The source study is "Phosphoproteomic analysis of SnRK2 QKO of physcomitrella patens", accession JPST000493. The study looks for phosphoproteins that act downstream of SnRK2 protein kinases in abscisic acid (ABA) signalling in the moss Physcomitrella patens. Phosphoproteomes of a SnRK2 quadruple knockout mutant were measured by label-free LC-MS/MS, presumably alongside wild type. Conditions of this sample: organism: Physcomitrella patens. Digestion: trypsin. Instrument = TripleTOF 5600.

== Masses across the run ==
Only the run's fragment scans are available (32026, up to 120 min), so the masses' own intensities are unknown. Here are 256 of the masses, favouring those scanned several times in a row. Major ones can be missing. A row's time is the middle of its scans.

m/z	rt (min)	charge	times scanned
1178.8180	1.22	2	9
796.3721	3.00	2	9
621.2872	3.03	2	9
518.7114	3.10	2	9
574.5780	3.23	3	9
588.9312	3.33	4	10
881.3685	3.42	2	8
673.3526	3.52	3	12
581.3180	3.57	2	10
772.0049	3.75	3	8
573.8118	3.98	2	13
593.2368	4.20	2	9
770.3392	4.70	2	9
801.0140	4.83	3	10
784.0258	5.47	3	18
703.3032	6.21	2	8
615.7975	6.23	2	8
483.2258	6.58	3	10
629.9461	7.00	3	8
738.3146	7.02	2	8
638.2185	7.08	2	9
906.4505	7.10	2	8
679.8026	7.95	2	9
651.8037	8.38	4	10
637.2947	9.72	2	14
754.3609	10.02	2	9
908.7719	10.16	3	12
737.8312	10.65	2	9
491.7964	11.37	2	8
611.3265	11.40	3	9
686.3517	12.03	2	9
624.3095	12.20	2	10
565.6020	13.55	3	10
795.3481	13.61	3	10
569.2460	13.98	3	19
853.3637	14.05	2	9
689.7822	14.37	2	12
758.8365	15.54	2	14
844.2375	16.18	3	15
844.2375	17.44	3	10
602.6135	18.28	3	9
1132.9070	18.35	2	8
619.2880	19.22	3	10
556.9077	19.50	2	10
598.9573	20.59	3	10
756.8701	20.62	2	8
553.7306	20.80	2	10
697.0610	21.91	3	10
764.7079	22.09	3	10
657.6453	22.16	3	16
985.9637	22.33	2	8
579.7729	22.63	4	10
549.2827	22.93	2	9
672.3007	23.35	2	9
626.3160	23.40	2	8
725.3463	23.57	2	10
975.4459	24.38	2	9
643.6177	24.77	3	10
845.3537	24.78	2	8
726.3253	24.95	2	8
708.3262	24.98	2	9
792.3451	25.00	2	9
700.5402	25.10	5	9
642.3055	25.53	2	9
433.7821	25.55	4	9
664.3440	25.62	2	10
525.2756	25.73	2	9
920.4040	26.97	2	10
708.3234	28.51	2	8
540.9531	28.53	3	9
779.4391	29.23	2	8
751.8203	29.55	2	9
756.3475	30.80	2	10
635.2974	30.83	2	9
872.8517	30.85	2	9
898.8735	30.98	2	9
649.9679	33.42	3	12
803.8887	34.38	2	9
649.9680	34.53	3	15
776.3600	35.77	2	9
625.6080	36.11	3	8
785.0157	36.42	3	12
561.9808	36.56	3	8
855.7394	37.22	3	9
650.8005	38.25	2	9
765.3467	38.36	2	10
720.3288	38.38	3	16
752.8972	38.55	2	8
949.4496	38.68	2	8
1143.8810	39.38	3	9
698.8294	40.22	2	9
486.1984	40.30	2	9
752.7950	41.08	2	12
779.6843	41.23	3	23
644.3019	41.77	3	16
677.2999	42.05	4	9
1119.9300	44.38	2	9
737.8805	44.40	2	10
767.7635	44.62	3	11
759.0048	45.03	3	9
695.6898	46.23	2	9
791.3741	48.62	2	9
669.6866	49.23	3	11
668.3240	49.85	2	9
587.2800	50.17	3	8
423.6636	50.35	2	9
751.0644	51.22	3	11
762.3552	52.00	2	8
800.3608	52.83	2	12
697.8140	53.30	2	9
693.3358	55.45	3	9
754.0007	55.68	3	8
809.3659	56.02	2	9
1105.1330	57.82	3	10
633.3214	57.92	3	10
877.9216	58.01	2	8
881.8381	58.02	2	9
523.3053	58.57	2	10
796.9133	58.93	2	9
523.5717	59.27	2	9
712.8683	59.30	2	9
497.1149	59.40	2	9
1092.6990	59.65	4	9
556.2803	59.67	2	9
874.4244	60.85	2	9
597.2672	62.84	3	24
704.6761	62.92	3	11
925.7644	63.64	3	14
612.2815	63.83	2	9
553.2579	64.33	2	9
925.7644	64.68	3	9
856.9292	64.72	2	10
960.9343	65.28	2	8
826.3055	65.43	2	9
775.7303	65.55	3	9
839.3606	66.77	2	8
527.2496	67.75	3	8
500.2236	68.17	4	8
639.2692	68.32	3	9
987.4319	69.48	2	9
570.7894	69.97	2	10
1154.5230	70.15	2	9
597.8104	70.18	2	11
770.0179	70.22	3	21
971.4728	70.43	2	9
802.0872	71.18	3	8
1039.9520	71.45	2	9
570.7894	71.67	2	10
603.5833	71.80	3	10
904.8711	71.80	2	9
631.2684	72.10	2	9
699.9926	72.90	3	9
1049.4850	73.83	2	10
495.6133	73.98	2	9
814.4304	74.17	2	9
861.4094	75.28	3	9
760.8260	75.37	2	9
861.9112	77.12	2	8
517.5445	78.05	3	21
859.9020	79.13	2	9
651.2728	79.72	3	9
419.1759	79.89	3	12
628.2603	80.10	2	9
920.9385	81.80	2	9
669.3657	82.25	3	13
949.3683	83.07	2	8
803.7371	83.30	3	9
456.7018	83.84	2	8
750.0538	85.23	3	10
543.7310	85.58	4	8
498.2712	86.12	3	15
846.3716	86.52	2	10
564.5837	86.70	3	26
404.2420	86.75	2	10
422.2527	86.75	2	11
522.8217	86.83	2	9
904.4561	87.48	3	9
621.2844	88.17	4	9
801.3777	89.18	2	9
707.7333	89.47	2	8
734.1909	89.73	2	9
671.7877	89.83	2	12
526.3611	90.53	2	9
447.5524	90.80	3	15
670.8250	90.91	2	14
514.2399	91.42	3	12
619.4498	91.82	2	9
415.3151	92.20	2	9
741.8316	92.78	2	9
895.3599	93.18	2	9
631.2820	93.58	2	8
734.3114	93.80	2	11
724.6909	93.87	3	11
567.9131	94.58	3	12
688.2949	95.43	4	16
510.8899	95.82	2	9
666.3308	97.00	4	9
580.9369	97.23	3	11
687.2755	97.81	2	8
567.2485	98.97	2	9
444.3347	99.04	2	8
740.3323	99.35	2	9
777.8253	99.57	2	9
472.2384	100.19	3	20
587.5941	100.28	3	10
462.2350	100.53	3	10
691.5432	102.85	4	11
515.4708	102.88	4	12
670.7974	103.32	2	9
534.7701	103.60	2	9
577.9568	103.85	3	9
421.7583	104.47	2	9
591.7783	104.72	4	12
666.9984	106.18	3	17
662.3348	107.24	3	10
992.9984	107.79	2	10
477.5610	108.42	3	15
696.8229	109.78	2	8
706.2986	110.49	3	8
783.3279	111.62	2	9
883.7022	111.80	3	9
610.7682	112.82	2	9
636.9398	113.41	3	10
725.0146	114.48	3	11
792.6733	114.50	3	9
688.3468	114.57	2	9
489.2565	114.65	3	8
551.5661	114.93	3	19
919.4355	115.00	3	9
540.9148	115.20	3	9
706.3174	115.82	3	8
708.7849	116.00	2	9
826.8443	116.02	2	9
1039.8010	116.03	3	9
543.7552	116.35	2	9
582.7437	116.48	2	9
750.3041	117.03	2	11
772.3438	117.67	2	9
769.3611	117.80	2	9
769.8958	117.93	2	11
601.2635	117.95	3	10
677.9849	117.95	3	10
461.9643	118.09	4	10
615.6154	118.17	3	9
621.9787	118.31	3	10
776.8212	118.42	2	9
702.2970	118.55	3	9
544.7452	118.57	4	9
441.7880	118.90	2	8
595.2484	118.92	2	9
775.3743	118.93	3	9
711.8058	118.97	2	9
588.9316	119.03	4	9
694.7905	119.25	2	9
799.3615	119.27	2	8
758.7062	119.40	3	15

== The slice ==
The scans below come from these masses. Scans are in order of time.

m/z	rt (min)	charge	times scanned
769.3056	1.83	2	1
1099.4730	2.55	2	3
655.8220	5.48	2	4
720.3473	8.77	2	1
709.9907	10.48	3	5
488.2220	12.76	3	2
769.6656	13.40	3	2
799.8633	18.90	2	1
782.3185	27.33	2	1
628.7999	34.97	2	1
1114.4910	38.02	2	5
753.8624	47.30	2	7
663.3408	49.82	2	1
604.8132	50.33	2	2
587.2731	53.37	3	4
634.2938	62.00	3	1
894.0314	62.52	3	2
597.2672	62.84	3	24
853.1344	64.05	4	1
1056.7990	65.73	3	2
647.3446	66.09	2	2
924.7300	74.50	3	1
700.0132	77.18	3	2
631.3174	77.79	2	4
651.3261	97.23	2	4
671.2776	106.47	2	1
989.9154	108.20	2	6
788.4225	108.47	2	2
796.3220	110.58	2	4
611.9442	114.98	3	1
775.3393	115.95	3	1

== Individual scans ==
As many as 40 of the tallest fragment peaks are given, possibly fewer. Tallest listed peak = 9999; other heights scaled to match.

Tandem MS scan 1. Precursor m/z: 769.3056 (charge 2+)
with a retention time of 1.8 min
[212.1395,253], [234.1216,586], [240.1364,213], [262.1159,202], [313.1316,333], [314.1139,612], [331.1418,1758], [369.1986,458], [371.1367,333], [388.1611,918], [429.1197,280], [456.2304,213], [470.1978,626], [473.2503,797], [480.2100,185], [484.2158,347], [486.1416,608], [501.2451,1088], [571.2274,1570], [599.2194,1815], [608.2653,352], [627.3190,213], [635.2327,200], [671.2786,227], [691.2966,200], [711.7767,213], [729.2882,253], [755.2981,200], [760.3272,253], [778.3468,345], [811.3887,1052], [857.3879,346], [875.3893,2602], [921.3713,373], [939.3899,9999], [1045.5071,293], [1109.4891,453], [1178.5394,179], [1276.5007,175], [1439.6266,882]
Explained peaks:
y4 480.2100
y6 608.2653
y7 755.2981
y9 939.3899
y9++ 470.1978
y11 1109.4891
y12 1276.5007
b2 262.1159
b3 429.1197
b4 486.1416
b5 599.2194
y9-CH4SO 875.3893
y9-H2O 921.3713
y12-H3PO4 1178.5394
b3-H3PO4 331.1418
b4-H3PO4 388.1611
b5-H3PO4 501.2451
a2 234.1216
a5 571.2274
Best match: NFS[+79.9663]GIPSM[+15.9949]GAM[+15.9949]EGK (confident, 99%)

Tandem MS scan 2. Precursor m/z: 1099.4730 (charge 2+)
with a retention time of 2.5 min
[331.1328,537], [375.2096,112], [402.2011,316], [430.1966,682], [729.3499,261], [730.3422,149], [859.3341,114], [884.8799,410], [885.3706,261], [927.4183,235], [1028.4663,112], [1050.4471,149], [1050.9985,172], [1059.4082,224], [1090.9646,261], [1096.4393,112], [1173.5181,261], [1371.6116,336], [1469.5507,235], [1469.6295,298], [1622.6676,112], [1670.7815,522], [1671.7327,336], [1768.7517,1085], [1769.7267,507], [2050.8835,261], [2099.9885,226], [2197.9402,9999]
Explained peaks:
y7 859.3341
y9 1059.4082
y13 1469.6295
y15 1671.7327
y16 1768.7517
y16++ 884.8799
b4 430.1966
b7 729.3499
b19 2050.8835
y11-H3PO4 1173.5181
y13-H3PO4 1371.6116
y16-H3PO4 1670.7815
b18-H3PO4++ 927.4183
a4 402.2011
prec-NH3++ 1090.9646
prec 2197.9402
Best match: SENVPTTPTPDAESETS[+79.9663]KVE (possible, 40%); SENVPTTPTPDAES[+79.9663]ETSKVE (unlikely, 30%); SENVPTTPTPDAESET[+79.9663]SKVE (unlikely, 15%)
The doubt is over which residue is modified.

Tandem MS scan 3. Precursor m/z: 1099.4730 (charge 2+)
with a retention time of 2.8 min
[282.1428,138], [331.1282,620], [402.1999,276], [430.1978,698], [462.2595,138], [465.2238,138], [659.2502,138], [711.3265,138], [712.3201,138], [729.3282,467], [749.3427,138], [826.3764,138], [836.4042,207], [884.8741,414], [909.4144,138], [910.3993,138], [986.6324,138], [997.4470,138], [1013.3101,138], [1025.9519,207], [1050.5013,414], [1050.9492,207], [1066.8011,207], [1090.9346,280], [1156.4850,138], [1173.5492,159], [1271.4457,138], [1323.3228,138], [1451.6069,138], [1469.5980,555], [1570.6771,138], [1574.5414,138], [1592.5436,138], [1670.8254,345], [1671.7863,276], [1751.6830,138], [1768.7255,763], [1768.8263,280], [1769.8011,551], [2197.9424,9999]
Explained peaks:
y4 462.2595
y13 1469.5980
y14 1570.6771
y16 1768.7255
y16++ 884.8741
b3 331.1282
b4 430.1978
b7 729.3282
b19++ 1025.9519
y11-H3PO4 1173.5492
y13-H2O 1451.6069
b7-H2O 711.3265
b7-NH3 712.3201
b9-H2O 909.4144
b9-NH3 910.3993
a4 402.1999
prec-H3PO4++ 1050.5013
prec 2197.9424
Best match: SENVPTTPTPDAES[+79.9663]ETSKVE (possible, 50%); SENVPTTPTPDAESET[+79.9663]SKVE (unlikely, 25%); SENVPTTPT[+79.9663]PDAESETSKVE (unlikely, 5%)
The doubt is over which residue is modified.

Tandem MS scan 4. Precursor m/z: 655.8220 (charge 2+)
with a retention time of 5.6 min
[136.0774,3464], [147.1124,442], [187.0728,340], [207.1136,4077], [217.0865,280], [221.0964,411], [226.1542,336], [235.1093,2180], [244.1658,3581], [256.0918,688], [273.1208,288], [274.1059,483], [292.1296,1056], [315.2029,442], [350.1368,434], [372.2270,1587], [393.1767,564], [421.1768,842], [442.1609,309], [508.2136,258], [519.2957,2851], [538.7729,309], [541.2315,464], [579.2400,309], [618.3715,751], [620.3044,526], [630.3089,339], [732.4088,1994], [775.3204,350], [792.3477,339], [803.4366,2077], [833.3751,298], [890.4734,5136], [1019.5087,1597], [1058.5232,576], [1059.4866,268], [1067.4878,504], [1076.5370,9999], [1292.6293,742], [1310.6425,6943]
Explained peaks:
y7 803.4366
y8 890.4734
y9 1019.5087
y10 1076.5370
y10++ 538.7729
b2 235.1093
b3 292.1296
b4 421.1768
b5 508.2136
y10-H2O 1058.5232
a2 207.1136
a4 393.1767
prec 1310.6425
int(GE) 187.0728
int(SGE-H2O) 256.0918
int(SGE) 274.1059
Best match: FSGESVSSLQNR (probable, 90%)

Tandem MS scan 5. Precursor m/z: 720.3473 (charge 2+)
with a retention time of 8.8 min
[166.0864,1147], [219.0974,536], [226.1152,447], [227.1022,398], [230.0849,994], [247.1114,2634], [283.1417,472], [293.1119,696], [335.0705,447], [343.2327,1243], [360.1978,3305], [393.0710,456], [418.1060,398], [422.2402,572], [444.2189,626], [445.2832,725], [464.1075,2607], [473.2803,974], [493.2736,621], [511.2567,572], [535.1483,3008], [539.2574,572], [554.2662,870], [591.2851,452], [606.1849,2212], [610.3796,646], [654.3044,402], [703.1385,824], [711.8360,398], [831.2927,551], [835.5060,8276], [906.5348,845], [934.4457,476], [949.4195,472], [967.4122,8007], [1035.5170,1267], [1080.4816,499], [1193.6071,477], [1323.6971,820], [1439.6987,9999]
Explained peaks:
y5 539.2574
y9 967.4122
b2 247.1114
b3 360.1978
b4 473.2803
a4 445.2832
prec-NH3++ 711.8360
int(PNA) 283.1417
Best match: VM[+15.9949]LLPESDPNATH (possible, 60%)

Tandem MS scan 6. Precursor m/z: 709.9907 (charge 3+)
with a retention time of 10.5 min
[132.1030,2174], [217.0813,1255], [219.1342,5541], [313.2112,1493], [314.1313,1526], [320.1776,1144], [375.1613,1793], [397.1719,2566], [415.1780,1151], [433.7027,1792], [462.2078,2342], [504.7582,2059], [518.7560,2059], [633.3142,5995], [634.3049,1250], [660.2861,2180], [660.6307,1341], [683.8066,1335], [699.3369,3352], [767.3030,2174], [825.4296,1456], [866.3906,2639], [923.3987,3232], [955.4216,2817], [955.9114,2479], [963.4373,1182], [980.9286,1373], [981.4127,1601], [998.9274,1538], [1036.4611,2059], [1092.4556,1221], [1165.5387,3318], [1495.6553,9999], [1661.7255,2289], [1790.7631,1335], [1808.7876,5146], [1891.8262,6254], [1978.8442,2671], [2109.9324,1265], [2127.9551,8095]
Explained peaks:
y1 132.1030
y2 219.1342
y3 320.1776
y6 633.3142
y9 963.4373
y10 1092.4556
b2 313.2112
b7 866.3906
b7++ 433.7027
b8 923.3987
b8++ 462.2078
b9++ 518.7560
b10 1165.5387
b12++ 683.8066
b13 1495.6553
b16 1808.7876
b17++ 955.4216
b18++ 998.9274
b6-H2O++ 375.1613
b8-H3PO4 825.4296
b13-H3PO4++ 699.3369
b15-H2O 1661.7255
b16-H2O 1790.7631
b17-H2O 1891.8262
b18-H2O 1978.8442
prec 2127.9551
int(SE) 217.0813
Best match: RRSES[+79.9663]AVGIESNEPSETSL (possible, 50%); RRS[+79.9663]ESAVGIESNEPSETSL (possible, 45%)
The doubt is over which residue is modified.

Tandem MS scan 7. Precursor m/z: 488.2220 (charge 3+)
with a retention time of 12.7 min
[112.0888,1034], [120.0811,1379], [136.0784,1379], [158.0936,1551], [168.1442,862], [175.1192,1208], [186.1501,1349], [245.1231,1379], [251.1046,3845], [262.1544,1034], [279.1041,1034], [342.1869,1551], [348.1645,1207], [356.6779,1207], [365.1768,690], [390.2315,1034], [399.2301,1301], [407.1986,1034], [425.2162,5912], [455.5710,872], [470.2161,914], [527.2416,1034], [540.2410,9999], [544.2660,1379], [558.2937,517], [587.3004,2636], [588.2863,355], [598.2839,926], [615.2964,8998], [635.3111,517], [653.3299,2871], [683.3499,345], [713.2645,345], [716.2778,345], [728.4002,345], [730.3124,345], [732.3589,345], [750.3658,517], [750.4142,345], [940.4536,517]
Explained peaks:
y1 175.1192
y2 262.1544
y3 425.2162
y4 540.2410
y5 653.3299
y6 750.3658
b3 342.1869
b6 713.2645
y2-NH3 245.1231
y3-H2O 407.1986
y5-H2O 635.3111
y6-H2O 732.3589
b6-H3PO4 615.2964
b7-H3PO4++ 356.6779
b9-H3PO4 940.4536
a2 158.0936
int(YS) 251.1046
immonium F 120.0811
immonium Y 136.0784
Best match: ANRFS[+79.9663]GPLDYSR (confident, 99%)

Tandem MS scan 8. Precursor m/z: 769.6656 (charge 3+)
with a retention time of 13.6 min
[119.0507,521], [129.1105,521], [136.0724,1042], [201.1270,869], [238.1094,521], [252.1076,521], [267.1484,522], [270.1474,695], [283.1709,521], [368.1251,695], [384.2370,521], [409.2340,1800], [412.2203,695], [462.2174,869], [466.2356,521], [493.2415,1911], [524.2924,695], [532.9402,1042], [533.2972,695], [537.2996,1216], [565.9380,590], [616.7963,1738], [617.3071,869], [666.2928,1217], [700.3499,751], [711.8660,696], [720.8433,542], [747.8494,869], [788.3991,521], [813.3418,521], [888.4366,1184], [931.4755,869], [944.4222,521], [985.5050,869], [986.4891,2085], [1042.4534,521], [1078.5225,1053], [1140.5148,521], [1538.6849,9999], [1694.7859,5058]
Explained peaks:
y3 409.2340
y4 537.2996
y5 700.3499
y7 888.4366
y8 985.5050
y8++ 493.2415
y13++ 747.8494
Best match: VM[+15.9949]ERS[+79.9663]ISLS[+79.9663]AAPSTYQPHR as its M+1 isotope (possible, 40%); VM[+15.9949]ERS[+79.9663]IS[+79.9663]LSAAPSTYQPHR as its M+1 isotope (unlikely, 25%); VM[+15.9949]ERSIS[+79.9663]LS[+79.9663]AAPSTYQPHR as its M+1 isotope (unlikely, 10%)
The doubt is over which residue is modified.

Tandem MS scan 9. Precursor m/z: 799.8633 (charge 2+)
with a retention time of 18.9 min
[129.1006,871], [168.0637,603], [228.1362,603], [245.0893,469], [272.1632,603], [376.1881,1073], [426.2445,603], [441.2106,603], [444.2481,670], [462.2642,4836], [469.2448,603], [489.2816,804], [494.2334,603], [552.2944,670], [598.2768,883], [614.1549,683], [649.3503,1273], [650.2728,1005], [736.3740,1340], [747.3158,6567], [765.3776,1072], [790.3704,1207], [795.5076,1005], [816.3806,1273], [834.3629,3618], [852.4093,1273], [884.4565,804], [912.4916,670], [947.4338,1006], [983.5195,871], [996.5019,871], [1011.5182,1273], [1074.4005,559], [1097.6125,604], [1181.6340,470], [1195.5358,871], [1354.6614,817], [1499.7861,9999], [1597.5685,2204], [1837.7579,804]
Explained peaks:
y5 650.2728
y6 747.3158
y7 834.3629
y8 947.4338
y10 1195.5358
y10++ 598.2768
b8 765.3776
b9 852.4093
y5-H3PO4 552.2944
y6-H3PO4 649.3503
y7-H3PO4 736.3740
Best match: AGSSTTFLSPPNS[+79.9663]PR (probable, 90%)

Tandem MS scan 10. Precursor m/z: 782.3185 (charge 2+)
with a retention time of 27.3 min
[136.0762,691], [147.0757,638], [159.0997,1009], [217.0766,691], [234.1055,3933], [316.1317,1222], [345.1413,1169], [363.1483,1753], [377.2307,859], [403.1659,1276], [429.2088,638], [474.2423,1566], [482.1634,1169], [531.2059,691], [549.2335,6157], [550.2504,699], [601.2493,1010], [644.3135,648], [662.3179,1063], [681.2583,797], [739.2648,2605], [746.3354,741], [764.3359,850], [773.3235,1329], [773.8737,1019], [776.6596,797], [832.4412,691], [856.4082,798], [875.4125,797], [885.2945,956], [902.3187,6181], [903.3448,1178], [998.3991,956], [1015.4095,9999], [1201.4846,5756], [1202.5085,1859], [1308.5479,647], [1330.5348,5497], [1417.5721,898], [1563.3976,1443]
Explained peaks:
y1 147.0757
y2 234.1055
y3 363.1483
y4 549.2335
y5 662.3179
b4 482.1634
b6 739.2648
b7 902.3187
b8 1015.4095
b9 1201.4846
b9++ 601.2493
b10 1330.5348
b11 1417.5721
y3-H2O 345.1413
y5-H2O 644.3135
b7-NH3 885.2945
b8-NH3 998.3991
prec-H2O++ 773.3235
int(WE) 316.1317
immonium Y 136.0762
Best match: HNDDEQYIWESQ (confident, 99%)

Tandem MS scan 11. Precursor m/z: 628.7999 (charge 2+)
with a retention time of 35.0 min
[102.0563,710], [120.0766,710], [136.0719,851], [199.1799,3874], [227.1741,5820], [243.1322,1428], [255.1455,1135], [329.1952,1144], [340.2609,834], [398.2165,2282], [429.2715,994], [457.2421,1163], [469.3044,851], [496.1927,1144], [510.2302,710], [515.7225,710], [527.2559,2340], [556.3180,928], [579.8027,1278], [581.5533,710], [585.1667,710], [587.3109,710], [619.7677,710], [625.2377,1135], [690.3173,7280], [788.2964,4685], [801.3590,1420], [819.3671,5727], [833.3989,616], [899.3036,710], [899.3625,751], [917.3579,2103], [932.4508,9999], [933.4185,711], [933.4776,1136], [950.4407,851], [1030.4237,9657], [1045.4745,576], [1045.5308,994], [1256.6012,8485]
Explained peaks:
y3 329.1952
y4 496.1927
y5 625.2377
y6 788.2964
y7 917.3579
y8 1030.4237
y8++ 515.7225
b2 227.1741
b3 340.2609
b4 469.3044
y2-NH3 255.1455
y4-H3PO4 398.2165
y5-H3PO4 527.2559
y6-H3PO4 690.3173
y7-H3PO4 819.3671
y8-H3PO4 932.4508
y9-H3PO4 1045.5308
a2 199.1799
prec-H3PO4++ 579.8027
prec 1256.6012
immonium E 102.0563
Best match: LLLEYES[+79.9663]GPR (confident, 99%)

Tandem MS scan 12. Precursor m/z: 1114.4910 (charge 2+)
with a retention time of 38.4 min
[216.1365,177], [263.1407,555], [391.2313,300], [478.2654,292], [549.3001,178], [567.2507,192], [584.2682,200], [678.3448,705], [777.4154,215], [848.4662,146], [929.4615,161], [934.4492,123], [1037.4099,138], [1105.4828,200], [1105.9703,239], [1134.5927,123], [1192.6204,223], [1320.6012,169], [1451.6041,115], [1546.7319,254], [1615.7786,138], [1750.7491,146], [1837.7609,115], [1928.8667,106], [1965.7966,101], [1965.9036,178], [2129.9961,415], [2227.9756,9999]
Explained peaks:
y3 391.2313
y4 478.2654
y5 549.3001
b14 1750.7491
b15 1837.7609
y7-H2O 777.4154
prec-H2O++ 1105.4828
prec-NH3++ 1105.9703
prec 2227.9756
Best match: IY[+79.9663]PT[+79.9663]VDPKM[+15.9949]DPVFASMLK (unlikely, 20%); NMAVGNGY[+79.9663]RAGFMAVMSMLK (unlikely, 10%)
The evidence is split between these peptides.

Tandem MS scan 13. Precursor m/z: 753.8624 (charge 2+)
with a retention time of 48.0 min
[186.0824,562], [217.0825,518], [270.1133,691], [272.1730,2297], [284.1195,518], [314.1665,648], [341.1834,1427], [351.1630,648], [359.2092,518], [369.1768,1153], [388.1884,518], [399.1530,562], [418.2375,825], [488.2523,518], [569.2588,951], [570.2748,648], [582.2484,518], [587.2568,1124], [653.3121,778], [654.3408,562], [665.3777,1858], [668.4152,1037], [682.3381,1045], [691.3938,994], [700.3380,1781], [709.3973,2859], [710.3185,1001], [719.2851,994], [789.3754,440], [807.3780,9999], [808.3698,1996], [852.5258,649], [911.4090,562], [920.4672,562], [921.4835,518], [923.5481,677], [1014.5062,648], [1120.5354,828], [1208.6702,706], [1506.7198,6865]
Explained peaks:
y2 272.1730
y5 653.3121
y6 710.3185
y7 807.3780
y8 920.4672
y10 1120.5354
b6 587.2568
b7 700.3380
y7-H3PO4 709.3973
y7-H2O 789.3754
y12-H3PO4 1208.6702
b3-H2O 270.1133
b4-H2O 369.1768
b6-H2O 569.2588
b7-H2O 682.3381
prec 1506.7198
Best match: EASVEAIPGLTS[+79.9663]PR (likely, 75%); EASVEAIPGLT[+79.9663]SPR (unlikely, 25%)
The doubt is over which residue is modified.

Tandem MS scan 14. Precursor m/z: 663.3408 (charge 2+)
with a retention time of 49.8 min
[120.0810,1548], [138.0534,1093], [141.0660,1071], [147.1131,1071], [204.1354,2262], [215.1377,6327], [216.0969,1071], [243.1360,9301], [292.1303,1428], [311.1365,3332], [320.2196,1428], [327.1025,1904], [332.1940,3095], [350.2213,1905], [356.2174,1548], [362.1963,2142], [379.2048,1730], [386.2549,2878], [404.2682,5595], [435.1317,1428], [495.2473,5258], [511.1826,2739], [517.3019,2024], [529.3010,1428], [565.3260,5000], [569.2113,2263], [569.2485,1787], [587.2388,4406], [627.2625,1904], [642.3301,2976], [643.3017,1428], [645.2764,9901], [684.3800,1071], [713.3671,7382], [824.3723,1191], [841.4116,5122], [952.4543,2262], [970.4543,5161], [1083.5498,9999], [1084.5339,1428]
Explained peaks:
y1 147.1131
y2 204.1354
y3 332.1940
y4 495.2473
y5 642.3301
y6 713.3671
y7 841.4116
y8 970.4543
y9 1083.5498
b2 243.1360
b3 356.2174
y8-H2O 952.4543
a2 215.1377
int(YQ) 292.1303
immonium F 120.0810
Best match: LELEQAFYQGK (confident, 99%)

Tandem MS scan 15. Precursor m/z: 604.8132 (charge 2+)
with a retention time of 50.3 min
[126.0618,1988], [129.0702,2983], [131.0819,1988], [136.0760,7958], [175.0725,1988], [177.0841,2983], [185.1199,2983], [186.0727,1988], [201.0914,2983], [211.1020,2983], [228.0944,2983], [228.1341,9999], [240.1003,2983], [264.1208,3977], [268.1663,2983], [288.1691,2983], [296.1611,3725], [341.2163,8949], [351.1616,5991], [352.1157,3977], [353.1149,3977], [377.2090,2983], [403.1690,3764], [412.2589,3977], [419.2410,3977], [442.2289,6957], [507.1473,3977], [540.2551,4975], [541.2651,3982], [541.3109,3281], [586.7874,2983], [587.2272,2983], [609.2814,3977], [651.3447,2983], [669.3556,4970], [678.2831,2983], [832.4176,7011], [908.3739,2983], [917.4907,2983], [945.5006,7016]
Explained peaks:
y2 177.0841
y3 264.1208
y4 377.2090
b2 228.1341
b3 341.2163
b4 412.2589
b6 669.3556
b7 832.4176
b8 945.5006
b6-H2O 651.3447
int(QLAE) 442.2289
immonium Y 136.0760
Best match: VQLAEQYLSSA (confident, 99%)

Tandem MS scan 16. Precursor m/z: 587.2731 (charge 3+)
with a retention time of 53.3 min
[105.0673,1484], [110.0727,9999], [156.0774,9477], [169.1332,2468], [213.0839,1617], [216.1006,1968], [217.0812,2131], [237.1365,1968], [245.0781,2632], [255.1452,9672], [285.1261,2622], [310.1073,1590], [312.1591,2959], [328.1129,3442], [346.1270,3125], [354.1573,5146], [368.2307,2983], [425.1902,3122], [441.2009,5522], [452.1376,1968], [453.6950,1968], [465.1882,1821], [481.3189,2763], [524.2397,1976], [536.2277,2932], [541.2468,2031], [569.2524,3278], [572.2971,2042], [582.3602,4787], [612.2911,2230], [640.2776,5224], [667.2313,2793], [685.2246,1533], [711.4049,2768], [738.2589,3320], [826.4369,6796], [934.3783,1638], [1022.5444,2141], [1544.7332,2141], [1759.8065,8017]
Explained peaks:
y1 156.0774
y2 255.1452
y3 368.2307
y4 481.3189
y5 582.3602
y6 711.4049
y7 826.4369
y9 1022.5444
y13 1544.7332
b2 216.1006
b5 667.2313
b6 738.2589
b8 934.3783
y2-H2O 237.1365
b5-H3PO4 569.2524
b5-H3PO4++ 285.1261
b6-H3PO4 640.2776
prec 1759.8065
int(DE-CO) 217.0812
int(DE) 245.0781
int(PVD) 312.1591
int(DET-H2O) 328.1129
int(DET) 346.1270
int(PVDE) 441.2009
int(S[+79.9663]FH) 452.1376
immonium H 110.0727
Best match: SQS[+79.9663]FHAPVDETLIVH (likely, 80%); S[+79.9663]QSFHAPVDETLIVH (unlikely, 15%)
The doubt is over which residue is modified.

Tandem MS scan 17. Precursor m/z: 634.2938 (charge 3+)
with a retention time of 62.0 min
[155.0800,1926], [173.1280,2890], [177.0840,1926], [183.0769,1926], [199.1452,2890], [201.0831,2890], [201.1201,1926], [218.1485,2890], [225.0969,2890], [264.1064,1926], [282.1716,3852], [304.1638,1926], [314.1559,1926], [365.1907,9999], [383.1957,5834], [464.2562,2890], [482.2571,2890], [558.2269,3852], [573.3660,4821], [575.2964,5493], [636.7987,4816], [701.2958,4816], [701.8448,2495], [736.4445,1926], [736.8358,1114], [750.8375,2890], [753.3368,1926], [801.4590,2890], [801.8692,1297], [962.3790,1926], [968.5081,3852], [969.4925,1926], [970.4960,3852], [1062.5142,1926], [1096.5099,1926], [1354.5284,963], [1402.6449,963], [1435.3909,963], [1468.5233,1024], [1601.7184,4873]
Explained peaks:
y2 218.1485
y5 573.3660
y9++ 701.2958
y10++ 750.8375
y11 1601.7184
b2 201.0831
y2-NH3 201.1201
b2-H2O 183.0769
b4-H2O 383.1957
b5-H2O 482.2571
Best match: EAVTVEQC[+305.0682]YIELAK (unlikely, 35%)

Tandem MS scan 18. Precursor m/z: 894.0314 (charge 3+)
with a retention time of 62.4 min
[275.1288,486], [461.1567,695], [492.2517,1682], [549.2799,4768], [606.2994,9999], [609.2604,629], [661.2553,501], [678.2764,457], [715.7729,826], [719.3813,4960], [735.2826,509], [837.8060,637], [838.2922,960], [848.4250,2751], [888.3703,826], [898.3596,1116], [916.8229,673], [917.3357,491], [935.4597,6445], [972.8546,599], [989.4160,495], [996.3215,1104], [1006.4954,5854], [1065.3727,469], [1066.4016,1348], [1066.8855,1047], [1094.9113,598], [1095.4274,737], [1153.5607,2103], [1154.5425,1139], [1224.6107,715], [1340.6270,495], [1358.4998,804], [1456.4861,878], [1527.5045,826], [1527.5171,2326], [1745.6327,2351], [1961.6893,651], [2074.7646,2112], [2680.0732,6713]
Explained peaks:
y4 492.2517
y5 549.2799
y6 606.2994
y7 719.3813
y8 848.4250
y9 935.4597
y10 1006.4954
y11 1153.5607
y12 1224.6107
b2 275.1288
b5 609.2604
b8 996.3215
b12 1456.4861
b13 1527.5171
b14++ 837.8060
b15 1745.6327
b16++ 916.8229
b17 1961.6893
b18 2074.7646
b19++ 1066.4016
b20++ 1094.9113
b6-H3PO4 678.2764
b7-H3PO4 735.2826
b8-H3PO4 898.3596
b9-H2O 1065.3727
b12-H3PO4 1358.4998
b17-NH3++ 972.8546
prec-NH3+++ 888.3703
prec 2680.0732
Best match: HHGYNS[+79.9663]GYSEEDAFASELGGPYGR (likely, 65%); HHGYNSGYS[+79.9663]EEDAFASELGGPYGR (unlikely, 25%); HHGYNSGY[+79.9663]SEEDAFASELGGPYGR (unlikely, 5%)
The doubt is over which residue is modified.

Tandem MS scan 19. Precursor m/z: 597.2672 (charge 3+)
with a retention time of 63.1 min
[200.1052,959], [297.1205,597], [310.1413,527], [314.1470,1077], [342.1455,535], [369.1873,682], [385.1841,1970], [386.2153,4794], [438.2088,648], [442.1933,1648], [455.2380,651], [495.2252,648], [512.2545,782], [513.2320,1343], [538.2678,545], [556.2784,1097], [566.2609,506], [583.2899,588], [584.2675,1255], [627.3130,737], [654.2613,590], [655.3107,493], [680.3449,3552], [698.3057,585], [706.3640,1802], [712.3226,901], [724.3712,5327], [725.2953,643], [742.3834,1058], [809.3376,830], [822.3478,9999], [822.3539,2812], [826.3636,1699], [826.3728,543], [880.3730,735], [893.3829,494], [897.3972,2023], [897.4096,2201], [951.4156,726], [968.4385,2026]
Explained peaks:
y4 386.2153
y6 654.2613
y7 725.2953
y8 822.3478
y9 893.3829
b2 200.1052
b3 314.1470
b4 385.1841
b6 583.2899
b7 712.3226
b8 826.3728
b9 897.4096
b10 968.4385
y4-NH3 369.1873
y5-H3PO4 455.2380
y6-H3PO4 556.2784
y7-H3PO4 627.3130
y8-H3PO4 724.3712
b3-NH3 297.1205
b6-NH3 566.2609
b8-NH3 809.3376
b9-NH3 880.3730
b10-NH3 951.4156
int(PTEN) 442.1933
int(PTENA) 513.2320
int(PTENAA) 584.2675
Best match: AQNAPTENAAPATS[+79.9663]PGGR (probable, 95%)

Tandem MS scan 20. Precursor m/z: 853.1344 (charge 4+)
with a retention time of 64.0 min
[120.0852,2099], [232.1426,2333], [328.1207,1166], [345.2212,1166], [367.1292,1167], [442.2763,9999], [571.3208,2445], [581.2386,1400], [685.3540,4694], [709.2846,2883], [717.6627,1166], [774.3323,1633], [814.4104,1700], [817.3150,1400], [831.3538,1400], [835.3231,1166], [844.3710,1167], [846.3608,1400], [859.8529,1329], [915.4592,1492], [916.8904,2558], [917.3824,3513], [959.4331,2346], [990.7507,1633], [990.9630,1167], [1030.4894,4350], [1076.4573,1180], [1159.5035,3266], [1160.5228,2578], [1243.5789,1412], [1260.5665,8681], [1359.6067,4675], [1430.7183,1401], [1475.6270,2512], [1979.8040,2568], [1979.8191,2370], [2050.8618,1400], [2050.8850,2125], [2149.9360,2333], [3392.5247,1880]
Explained peaks:
y2 232.1426
y3 345.2212
y4 442.2763
y5 571.3208
y6 685.3540
y7 814.4104
y8 915.4592
y9 1030.4894
y10 1159.5035
y11 1260.5665
b3 367.1292
b5 581.2386
b6 709.2846
b7 846.3608
b8 959.4331
b12 1475.6270
b14++ 831.3538
b15++ 859.8529
b16++ 916.8904
b17 1979.8191
b18 2050.8618
b19 2149.9360
Best match: HNDDVQHIWESNADGNFAVTEDTENEPLGR (probable, 90%)

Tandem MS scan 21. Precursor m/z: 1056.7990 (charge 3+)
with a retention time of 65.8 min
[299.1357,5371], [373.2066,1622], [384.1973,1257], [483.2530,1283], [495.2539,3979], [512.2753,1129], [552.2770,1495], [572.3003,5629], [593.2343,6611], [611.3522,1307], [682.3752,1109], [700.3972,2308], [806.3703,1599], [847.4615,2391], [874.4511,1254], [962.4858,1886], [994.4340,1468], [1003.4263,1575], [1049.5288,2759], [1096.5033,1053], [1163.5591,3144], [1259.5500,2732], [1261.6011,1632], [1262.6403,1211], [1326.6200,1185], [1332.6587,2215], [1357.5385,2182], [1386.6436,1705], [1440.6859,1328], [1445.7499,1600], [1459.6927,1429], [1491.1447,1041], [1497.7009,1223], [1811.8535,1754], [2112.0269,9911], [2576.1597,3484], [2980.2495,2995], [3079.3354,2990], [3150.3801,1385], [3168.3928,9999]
Explained peaks:
y7 572.3003
y8 700.3972
y9 847.4615
y10 962.4858
y11 1049.5288
y12 1163.5591
y13 1326.6200
y14 1440.6859
y15 1497.7009
y16++ 806.3703
y18 1811.8535
y26 2576.1597
y28++ 1386.6436
b6 593.2343
b14 1357.5385
b30 2980.2495
b31 3079.3354
y8-H2O 682.3752
b4-H3PO4 299.1357
b6-H3PO4 495.2539
b7-H3PO4 552.2770
b13-H3PO4 1096.5033
b14-H3PO4 1259.5500
b16-H3PO4 1459.6927
prec 3168.3928
int(PSAGAV) 483.2530
Best match: TGS[+79.9663]APVGPDSSTGYSLNGNYNSDFKPSAGAVA (possible, 55%); T[+79.9663]GSAPVGPDSSTGYSLNGNYNSDFKPSAGAVA (possible, 40%)
The doubt is over which residue is modified.

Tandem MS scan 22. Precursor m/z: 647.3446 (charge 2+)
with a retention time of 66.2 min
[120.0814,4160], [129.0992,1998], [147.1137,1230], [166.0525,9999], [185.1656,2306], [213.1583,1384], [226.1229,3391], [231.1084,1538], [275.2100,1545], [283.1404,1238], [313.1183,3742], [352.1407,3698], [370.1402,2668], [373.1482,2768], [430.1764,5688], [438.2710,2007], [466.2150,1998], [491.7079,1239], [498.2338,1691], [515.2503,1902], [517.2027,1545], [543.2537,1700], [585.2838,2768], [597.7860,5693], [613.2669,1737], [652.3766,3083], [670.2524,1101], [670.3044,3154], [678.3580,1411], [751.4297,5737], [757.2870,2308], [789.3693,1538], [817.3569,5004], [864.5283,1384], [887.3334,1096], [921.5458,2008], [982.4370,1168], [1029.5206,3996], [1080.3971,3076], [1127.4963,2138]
Explained peaks:
y1 147.1137
y2 275.2100
y3 438.2710
y5 652.3766
y6 751.4297
y7 864.5283
y8 921.5458
b3 373.1482
b4 430.1764
b5 543.2537
a2 231.1084
immonium F 120.0814
Best match: [-17.0265]-QFNGLVDVYKK (confident, 99%)

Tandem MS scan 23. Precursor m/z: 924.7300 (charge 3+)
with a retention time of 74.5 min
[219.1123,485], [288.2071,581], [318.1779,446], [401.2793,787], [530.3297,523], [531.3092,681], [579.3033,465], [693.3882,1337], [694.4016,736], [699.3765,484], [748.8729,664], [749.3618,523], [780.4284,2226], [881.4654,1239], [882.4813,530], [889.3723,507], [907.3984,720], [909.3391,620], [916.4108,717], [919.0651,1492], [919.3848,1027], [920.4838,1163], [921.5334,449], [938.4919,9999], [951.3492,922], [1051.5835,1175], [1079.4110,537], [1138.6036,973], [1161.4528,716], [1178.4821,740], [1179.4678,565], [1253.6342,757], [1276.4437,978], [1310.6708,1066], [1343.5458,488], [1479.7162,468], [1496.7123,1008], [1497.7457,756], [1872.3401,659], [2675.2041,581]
Explained peaks:
y2 288.2071
y3 401.2793
y4 530.3297
y5 693.3882
y6 780.4284
y7 881.4654
y8 938.4919
y9 1051.5835
y10 1138.6036
y11 1253.6342
y12 1310.6708
y14 1496.7123
y14++ 748.8729
b11 1276.4437
y8-H2O 920.4838
y14-NH3 1479.7162
b9-H3PO4 951.3492
b10-H3PO4 1079.4110
b11-H3PO4 1178.4821
prec-NH3+++ 919.0651
Best match: T[+79.9663]NYSGPSDM[+15.9949]QVGEGDSLGTSYEILR (possible, 45%); TNYS[+79.9663]GPSDM[+15.9949]QVGEGDSLGTSYEILR (unlikely, 30%); TNYSGPS[+79.9663]DM[+15.9949]QVGEGDSLGTSYEILR (unlikely, 20%)
The doubt is over which residue is modified.

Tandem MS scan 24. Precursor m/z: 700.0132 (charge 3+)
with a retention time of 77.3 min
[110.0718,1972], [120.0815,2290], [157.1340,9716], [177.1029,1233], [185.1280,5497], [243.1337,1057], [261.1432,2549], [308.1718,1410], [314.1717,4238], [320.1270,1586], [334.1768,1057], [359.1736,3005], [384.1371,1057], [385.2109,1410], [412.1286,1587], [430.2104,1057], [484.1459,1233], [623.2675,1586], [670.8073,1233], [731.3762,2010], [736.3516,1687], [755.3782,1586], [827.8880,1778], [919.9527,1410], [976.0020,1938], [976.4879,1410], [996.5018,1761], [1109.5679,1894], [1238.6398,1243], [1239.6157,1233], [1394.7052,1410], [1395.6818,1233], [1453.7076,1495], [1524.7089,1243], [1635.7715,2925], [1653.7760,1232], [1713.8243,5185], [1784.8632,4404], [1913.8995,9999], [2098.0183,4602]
Explained peaks:
y2 261.1432
y6 731.3762
y9 996.5018
y10 1109.5679
y11 1238.6398
y13 1394.7052
y14++ 755.3782
y16 1713.8243
y17 1784.8632
y18 1913.8995
b2 185.1280
b3 314.1717
b4 385.2109
b12 1239.6157
b19++ 976.0020
y2-H2O 243.1337
a2 157.1340
prec 2098.0183
int(IHG) 308.1718
int(GFD) 320.1270
int(GYL) 334.1768
immonium H 110.0718
immonium F 120.0815
Best match: AIEAGFDGVEIHGAHGYLIE (confident, 99%)

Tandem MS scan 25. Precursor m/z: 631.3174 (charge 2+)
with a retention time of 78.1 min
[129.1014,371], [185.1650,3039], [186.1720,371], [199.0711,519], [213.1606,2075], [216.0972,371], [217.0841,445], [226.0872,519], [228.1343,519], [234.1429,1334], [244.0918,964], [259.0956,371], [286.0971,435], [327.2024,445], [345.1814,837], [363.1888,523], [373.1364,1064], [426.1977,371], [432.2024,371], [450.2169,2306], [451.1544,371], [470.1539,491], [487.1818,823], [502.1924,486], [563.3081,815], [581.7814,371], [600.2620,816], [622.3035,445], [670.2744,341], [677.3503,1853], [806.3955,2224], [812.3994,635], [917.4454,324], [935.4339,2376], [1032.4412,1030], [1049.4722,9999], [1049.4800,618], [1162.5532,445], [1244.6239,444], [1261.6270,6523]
Explained peaks:
y2 234.1429
y3 363.1888
y4 450.2169
y5 563.3081
y6 677.3503
y7 806.3955
y8 935.4339
y9 1049.4722
y10 1162.5532
y10++ 581.7814
b2 213.1606
b3 327.2024
b7 812.3994
y1-H2O 129.1014
y3-H2O 345.1814
y4-H2O 432.2024
y9-NH3 1032.4412
a2 185.1650
prec-H2O++ 622.3035
prec 1261.6270
int(NE-CO) 216.0972
int(IN) 228.1343
int(NE) 244.0918
int(NEE) 373.1364
int(NEEN) 487.1818
Best match: VINEENISESK (confident, 99%)

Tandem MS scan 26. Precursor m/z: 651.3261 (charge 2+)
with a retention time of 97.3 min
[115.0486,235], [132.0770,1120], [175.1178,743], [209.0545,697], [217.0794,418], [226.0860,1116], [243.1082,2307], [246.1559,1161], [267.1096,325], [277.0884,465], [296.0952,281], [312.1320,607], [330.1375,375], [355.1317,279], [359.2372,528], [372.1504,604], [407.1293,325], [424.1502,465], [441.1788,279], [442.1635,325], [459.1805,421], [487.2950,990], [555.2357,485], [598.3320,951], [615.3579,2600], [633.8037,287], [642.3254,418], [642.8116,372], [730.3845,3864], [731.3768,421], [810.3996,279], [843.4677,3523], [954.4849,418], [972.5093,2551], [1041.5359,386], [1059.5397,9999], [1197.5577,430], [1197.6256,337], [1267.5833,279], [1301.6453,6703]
Explained peaks:
y1 175.1178
y2 246.1559
y3 359.2372
y4 487.2950
y5 615.3579
y6 730.3845
y7 843.4677
y8 972.5093
y9 1059.5397
b2 243.1082
b3 330.1375
b4 459.1805
y5-NH3 598.3320
y8-H2O 954.4849
y9-H2O 1041.5359
b2-NH3 226.0860
b3-H2O 312.1320
b4-H2O 441.1788
b4-NH3 442.1635
b5-NH3 555.2357
prec-H2O++ 642.3254
prec-NH3++ 642.8116
prec 1301.6453
int(SE) 217.0794
int(DQQ) 372.1504
Best match: NQSELDQQLAR (confident, 99%)

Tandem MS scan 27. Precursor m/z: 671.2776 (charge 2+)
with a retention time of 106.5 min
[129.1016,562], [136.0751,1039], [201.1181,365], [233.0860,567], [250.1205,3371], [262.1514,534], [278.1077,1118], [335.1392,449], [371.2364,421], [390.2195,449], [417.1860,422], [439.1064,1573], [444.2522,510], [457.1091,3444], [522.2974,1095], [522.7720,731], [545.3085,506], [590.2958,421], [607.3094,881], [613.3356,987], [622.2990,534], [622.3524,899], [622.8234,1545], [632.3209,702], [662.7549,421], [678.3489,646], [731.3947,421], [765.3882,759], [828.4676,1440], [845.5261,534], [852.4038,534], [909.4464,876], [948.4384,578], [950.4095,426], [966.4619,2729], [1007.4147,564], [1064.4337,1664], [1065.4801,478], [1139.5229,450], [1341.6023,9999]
Explained peaks:
y2 262.1514
y8 950.4095
y9 1007.4147
y10 1064.4337
b3 335.1392
y4-H3PO4 444.2522
y5-H3PO4 607.3094
y6-H3PO4 678.3489
y7-H3PO4 765.3882
y9-H3PO4 909.4464
y10-H3PO4 966.4619
a2 250.1205
prec-H3PO4++ 622.2990
prec-NH3++ 662.7549
immonium Y 136.0751
Best match: NYGGSSAYS[+79.9663]LSR (probable, 90%); NYGGSSAYSLS[+79.9663]R (unlikely, 5%)
The doubt is over which residue is modified.

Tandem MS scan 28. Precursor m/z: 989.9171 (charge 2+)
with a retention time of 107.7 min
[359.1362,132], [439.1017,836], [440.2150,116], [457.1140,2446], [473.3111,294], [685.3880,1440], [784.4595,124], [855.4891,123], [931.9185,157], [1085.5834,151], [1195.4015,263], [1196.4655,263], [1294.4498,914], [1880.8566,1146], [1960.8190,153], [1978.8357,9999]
Explained peaks:
y5 473.3111
y7 685.3880
y8 784.4595
y9 855.4891
y11 1085.5834
b11 1294.4498
b11-H3PO4 1196.4655
prec 1978.8357
Best match: HSES[+79.9663]EEDTEAVPDAGVVK (possible, 45%); HS[+79.9663]ESEEDTEAVPDAGVVK (possible, 45%)
The doubt is over which residue is modified.

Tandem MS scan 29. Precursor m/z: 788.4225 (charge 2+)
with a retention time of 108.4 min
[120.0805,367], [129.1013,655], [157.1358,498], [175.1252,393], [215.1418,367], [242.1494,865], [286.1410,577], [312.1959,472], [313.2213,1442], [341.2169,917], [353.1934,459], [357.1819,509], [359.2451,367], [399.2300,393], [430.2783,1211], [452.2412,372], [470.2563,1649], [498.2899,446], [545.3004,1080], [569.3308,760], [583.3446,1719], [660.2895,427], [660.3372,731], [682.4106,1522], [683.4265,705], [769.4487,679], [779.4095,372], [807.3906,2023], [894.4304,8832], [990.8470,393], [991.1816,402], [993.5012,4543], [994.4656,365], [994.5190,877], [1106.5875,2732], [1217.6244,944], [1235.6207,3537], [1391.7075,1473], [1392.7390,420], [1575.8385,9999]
Explained peaks:
y3 359.2451
y4 430.2783
y5 545.3004
y6 660.3372
y7 807.3906
y8 894.4304
y9 993.5012
y10 1106.5875
y11 1235.6207
y13 1391.7075
b3 242.1494
b4 341.2169
b5 470.2563
b6 583.3446
b7 682.4106
b8 769.4487
b12 1217.6244
a2 157.1358
a4 313.2213
prec-H2O++ 779.4095
prec 1575.8385
int(GVE) 286.1410
immonium F 120.0805
Best match: AIGVELVSFDDALAR (confident, 99%)

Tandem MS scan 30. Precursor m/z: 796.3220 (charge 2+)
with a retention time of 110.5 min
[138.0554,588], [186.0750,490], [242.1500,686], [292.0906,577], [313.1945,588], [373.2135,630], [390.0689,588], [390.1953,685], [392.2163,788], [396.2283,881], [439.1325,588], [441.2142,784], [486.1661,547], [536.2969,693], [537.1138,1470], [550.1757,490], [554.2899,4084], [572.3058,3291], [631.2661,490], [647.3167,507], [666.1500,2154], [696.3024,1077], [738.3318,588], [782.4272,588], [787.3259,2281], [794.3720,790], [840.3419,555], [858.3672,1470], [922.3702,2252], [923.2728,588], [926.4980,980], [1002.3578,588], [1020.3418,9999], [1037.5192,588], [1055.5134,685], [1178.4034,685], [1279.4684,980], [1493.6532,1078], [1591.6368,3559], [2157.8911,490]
Explained peaks:
y3 390.0689
y4 537.1138
y5 666.1500
y8 923.2728
y9 1020.3418
y11 1178.4034
y12 1279.4684
b3 242.1500
b7 572.3058
b11 926.4980
y3-H3PO4 292.0906
y4-H3PO4 439.1325
y9-H3PO4 922.3702
b5-H2O 396.2283
b7-H2O 554.2899
b12-H2O 1037.5192
prec-H2O++ 787.3259
prec 1591.6368
Best match: IGAATGTPGSIEM[+15.9949]M[+15.9949]S[+79.9663]G (confident, 99%)

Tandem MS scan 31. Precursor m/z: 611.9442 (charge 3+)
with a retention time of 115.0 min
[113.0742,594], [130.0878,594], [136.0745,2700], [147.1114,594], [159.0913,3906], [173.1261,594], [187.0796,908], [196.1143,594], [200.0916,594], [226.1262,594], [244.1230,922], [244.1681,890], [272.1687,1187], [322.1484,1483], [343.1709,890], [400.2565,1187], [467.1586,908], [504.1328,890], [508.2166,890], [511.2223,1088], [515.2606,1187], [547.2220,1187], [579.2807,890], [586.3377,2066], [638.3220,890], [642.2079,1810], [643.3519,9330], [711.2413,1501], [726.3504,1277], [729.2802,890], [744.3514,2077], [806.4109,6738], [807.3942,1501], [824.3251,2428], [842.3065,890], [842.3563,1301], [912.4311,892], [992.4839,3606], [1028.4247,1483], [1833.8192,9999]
Explained peaks:
y1 147.1114
y2 244.1681
y5 586.3377
y6 643.3519
y7 806.4109
y8 992.4839
y13++ 726.3504
b6 642.2079
b9 1028.4247
y1-NH3 130.0878
b7-H2O 711.2413
b8-H3PO4 744.3514
b8-H2O 824.3251
prec-H3PO4+++ 579.2807
prec 1833.8192
int(ADR) 343.1709
immonium Y 136.0745
immonium W 159.0913
Best match: KS[+79.9663]SGSDSIWYGADRPK (likely, 70%); KSS[+79.9663]GSDSIWYGADRPK (unlikely, 30%)
The doubt is over which residue is modified.

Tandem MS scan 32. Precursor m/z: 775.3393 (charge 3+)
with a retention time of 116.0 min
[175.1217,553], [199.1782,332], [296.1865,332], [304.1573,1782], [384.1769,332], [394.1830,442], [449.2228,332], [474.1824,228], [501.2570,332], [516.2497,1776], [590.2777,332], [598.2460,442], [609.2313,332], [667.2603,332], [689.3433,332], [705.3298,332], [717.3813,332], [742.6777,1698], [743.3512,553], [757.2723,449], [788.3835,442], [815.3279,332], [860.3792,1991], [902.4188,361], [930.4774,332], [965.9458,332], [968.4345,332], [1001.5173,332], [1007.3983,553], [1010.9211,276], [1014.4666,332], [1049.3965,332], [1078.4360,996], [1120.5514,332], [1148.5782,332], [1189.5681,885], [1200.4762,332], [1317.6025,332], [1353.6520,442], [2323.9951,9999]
Explained peaks:
y1 175.1217
y2 304.1573
y4 516.2497
y8 860.3792
y9 1007.3983
y10 1078.4360
b11 1317.6025
b18++ 1010.9211
b8-H3PO4 930.4774
b9-H3PO4 1001.5173
b9-H3PO4++ 501.2570
b10-H3PO4 1148.5782
a2 199.1782
prec-H3PO4+++ 742.6777
prec 2323.9951
Best match: IIS[+79.9663]PERHDAFAM[+15.9949]GDATPDER (probable, 90%)

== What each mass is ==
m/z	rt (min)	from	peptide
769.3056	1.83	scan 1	NFS[+79.9663]GIPSM[+15.9949]GAM[+15.9949]EGK
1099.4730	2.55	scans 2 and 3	SENVPTTPTPDAES[+79.9663]ETSKVE (site uncertain)
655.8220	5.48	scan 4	FSGESVSSLQNR
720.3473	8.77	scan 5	VM[+15.9949]LLPESDPNATH (uncertain)
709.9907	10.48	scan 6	RRSES[+79.9663]AVGIESNEPSETSL (site uncertain)
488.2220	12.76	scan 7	ANRFS[+79.9663]GPLDYSR
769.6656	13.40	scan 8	VM[+15.9949]ERS[+79.9663]ISLS[+79.9663]AAPSTYQPHR as its M+1 isotope (only a guess)
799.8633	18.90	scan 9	AGSSTTFLSPPNS[+79.9663]PR
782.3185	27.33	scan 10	HNDDEQYIWESQ
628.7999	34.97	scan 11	LLLEYES[+79.9663]GPR
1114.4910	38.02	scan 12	IY[+79.9663]PT[+79.9663]VDPKM[+15.9949]DPVFASMLK (only a guess)
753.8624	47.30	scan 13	EASVEAIPGLTS[+79.9663]PR (site uncertain)
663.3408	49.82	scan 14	LELEQAFYQGK
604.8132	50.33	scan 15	VQLAEQYLSSA
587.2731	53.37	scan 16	SQS[+79.9663]FHAPVDETLIVH (site uncertain)
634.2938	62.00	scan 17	EAVTVEQC[+305.0682]YIELAK (only a guess)
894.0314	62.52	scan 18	HHGYNS[+79.9663]GYSEEDAFASELGGPYGR (site uncertain)
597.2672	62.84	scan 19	AQNAPTENAAPATS[+79.9663]PGGR
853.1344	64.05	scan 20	HNDDVQHIWESNADGNFAVTEDTENEPLGR
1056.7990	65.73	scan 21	TGS[+79.9663]APVGPDSSTGYSLNGNYNSDFKPSAGAVA (site uncertain)
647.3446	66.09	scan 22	[-17.0265]-QFNGLVDVYKK
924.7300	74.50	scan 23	T[+79.9663]NYSGPSDM[+15.9949]QVGEGDSLGTSYEILR (site uncertain)
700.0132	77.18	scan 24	AIEAGFDGVEIHGAHGYLIE
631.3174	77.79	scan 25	VINEENISESK
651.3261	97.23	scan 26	NQSELDQQLAR
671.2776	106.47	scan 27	NYGGSSAYS[+79.9663]LSR (site uncertain)
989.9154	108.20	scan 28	HSES[+79.9663]EEDTEAVPDAGVVK (site uncertain)
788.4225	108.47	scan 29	AIGVELVSFDDALAR
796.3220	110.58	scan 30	IGAATGTPGSIEM[+15.9949]M[+15.9949]S[+79.9663]G
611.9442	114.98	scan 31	KS[+79.9663]SGSDSIWYGADRPK (site uncertain)
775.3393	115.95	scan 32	IIS[+79.9663]PERHDAFAM[+15.9949]GDATPDER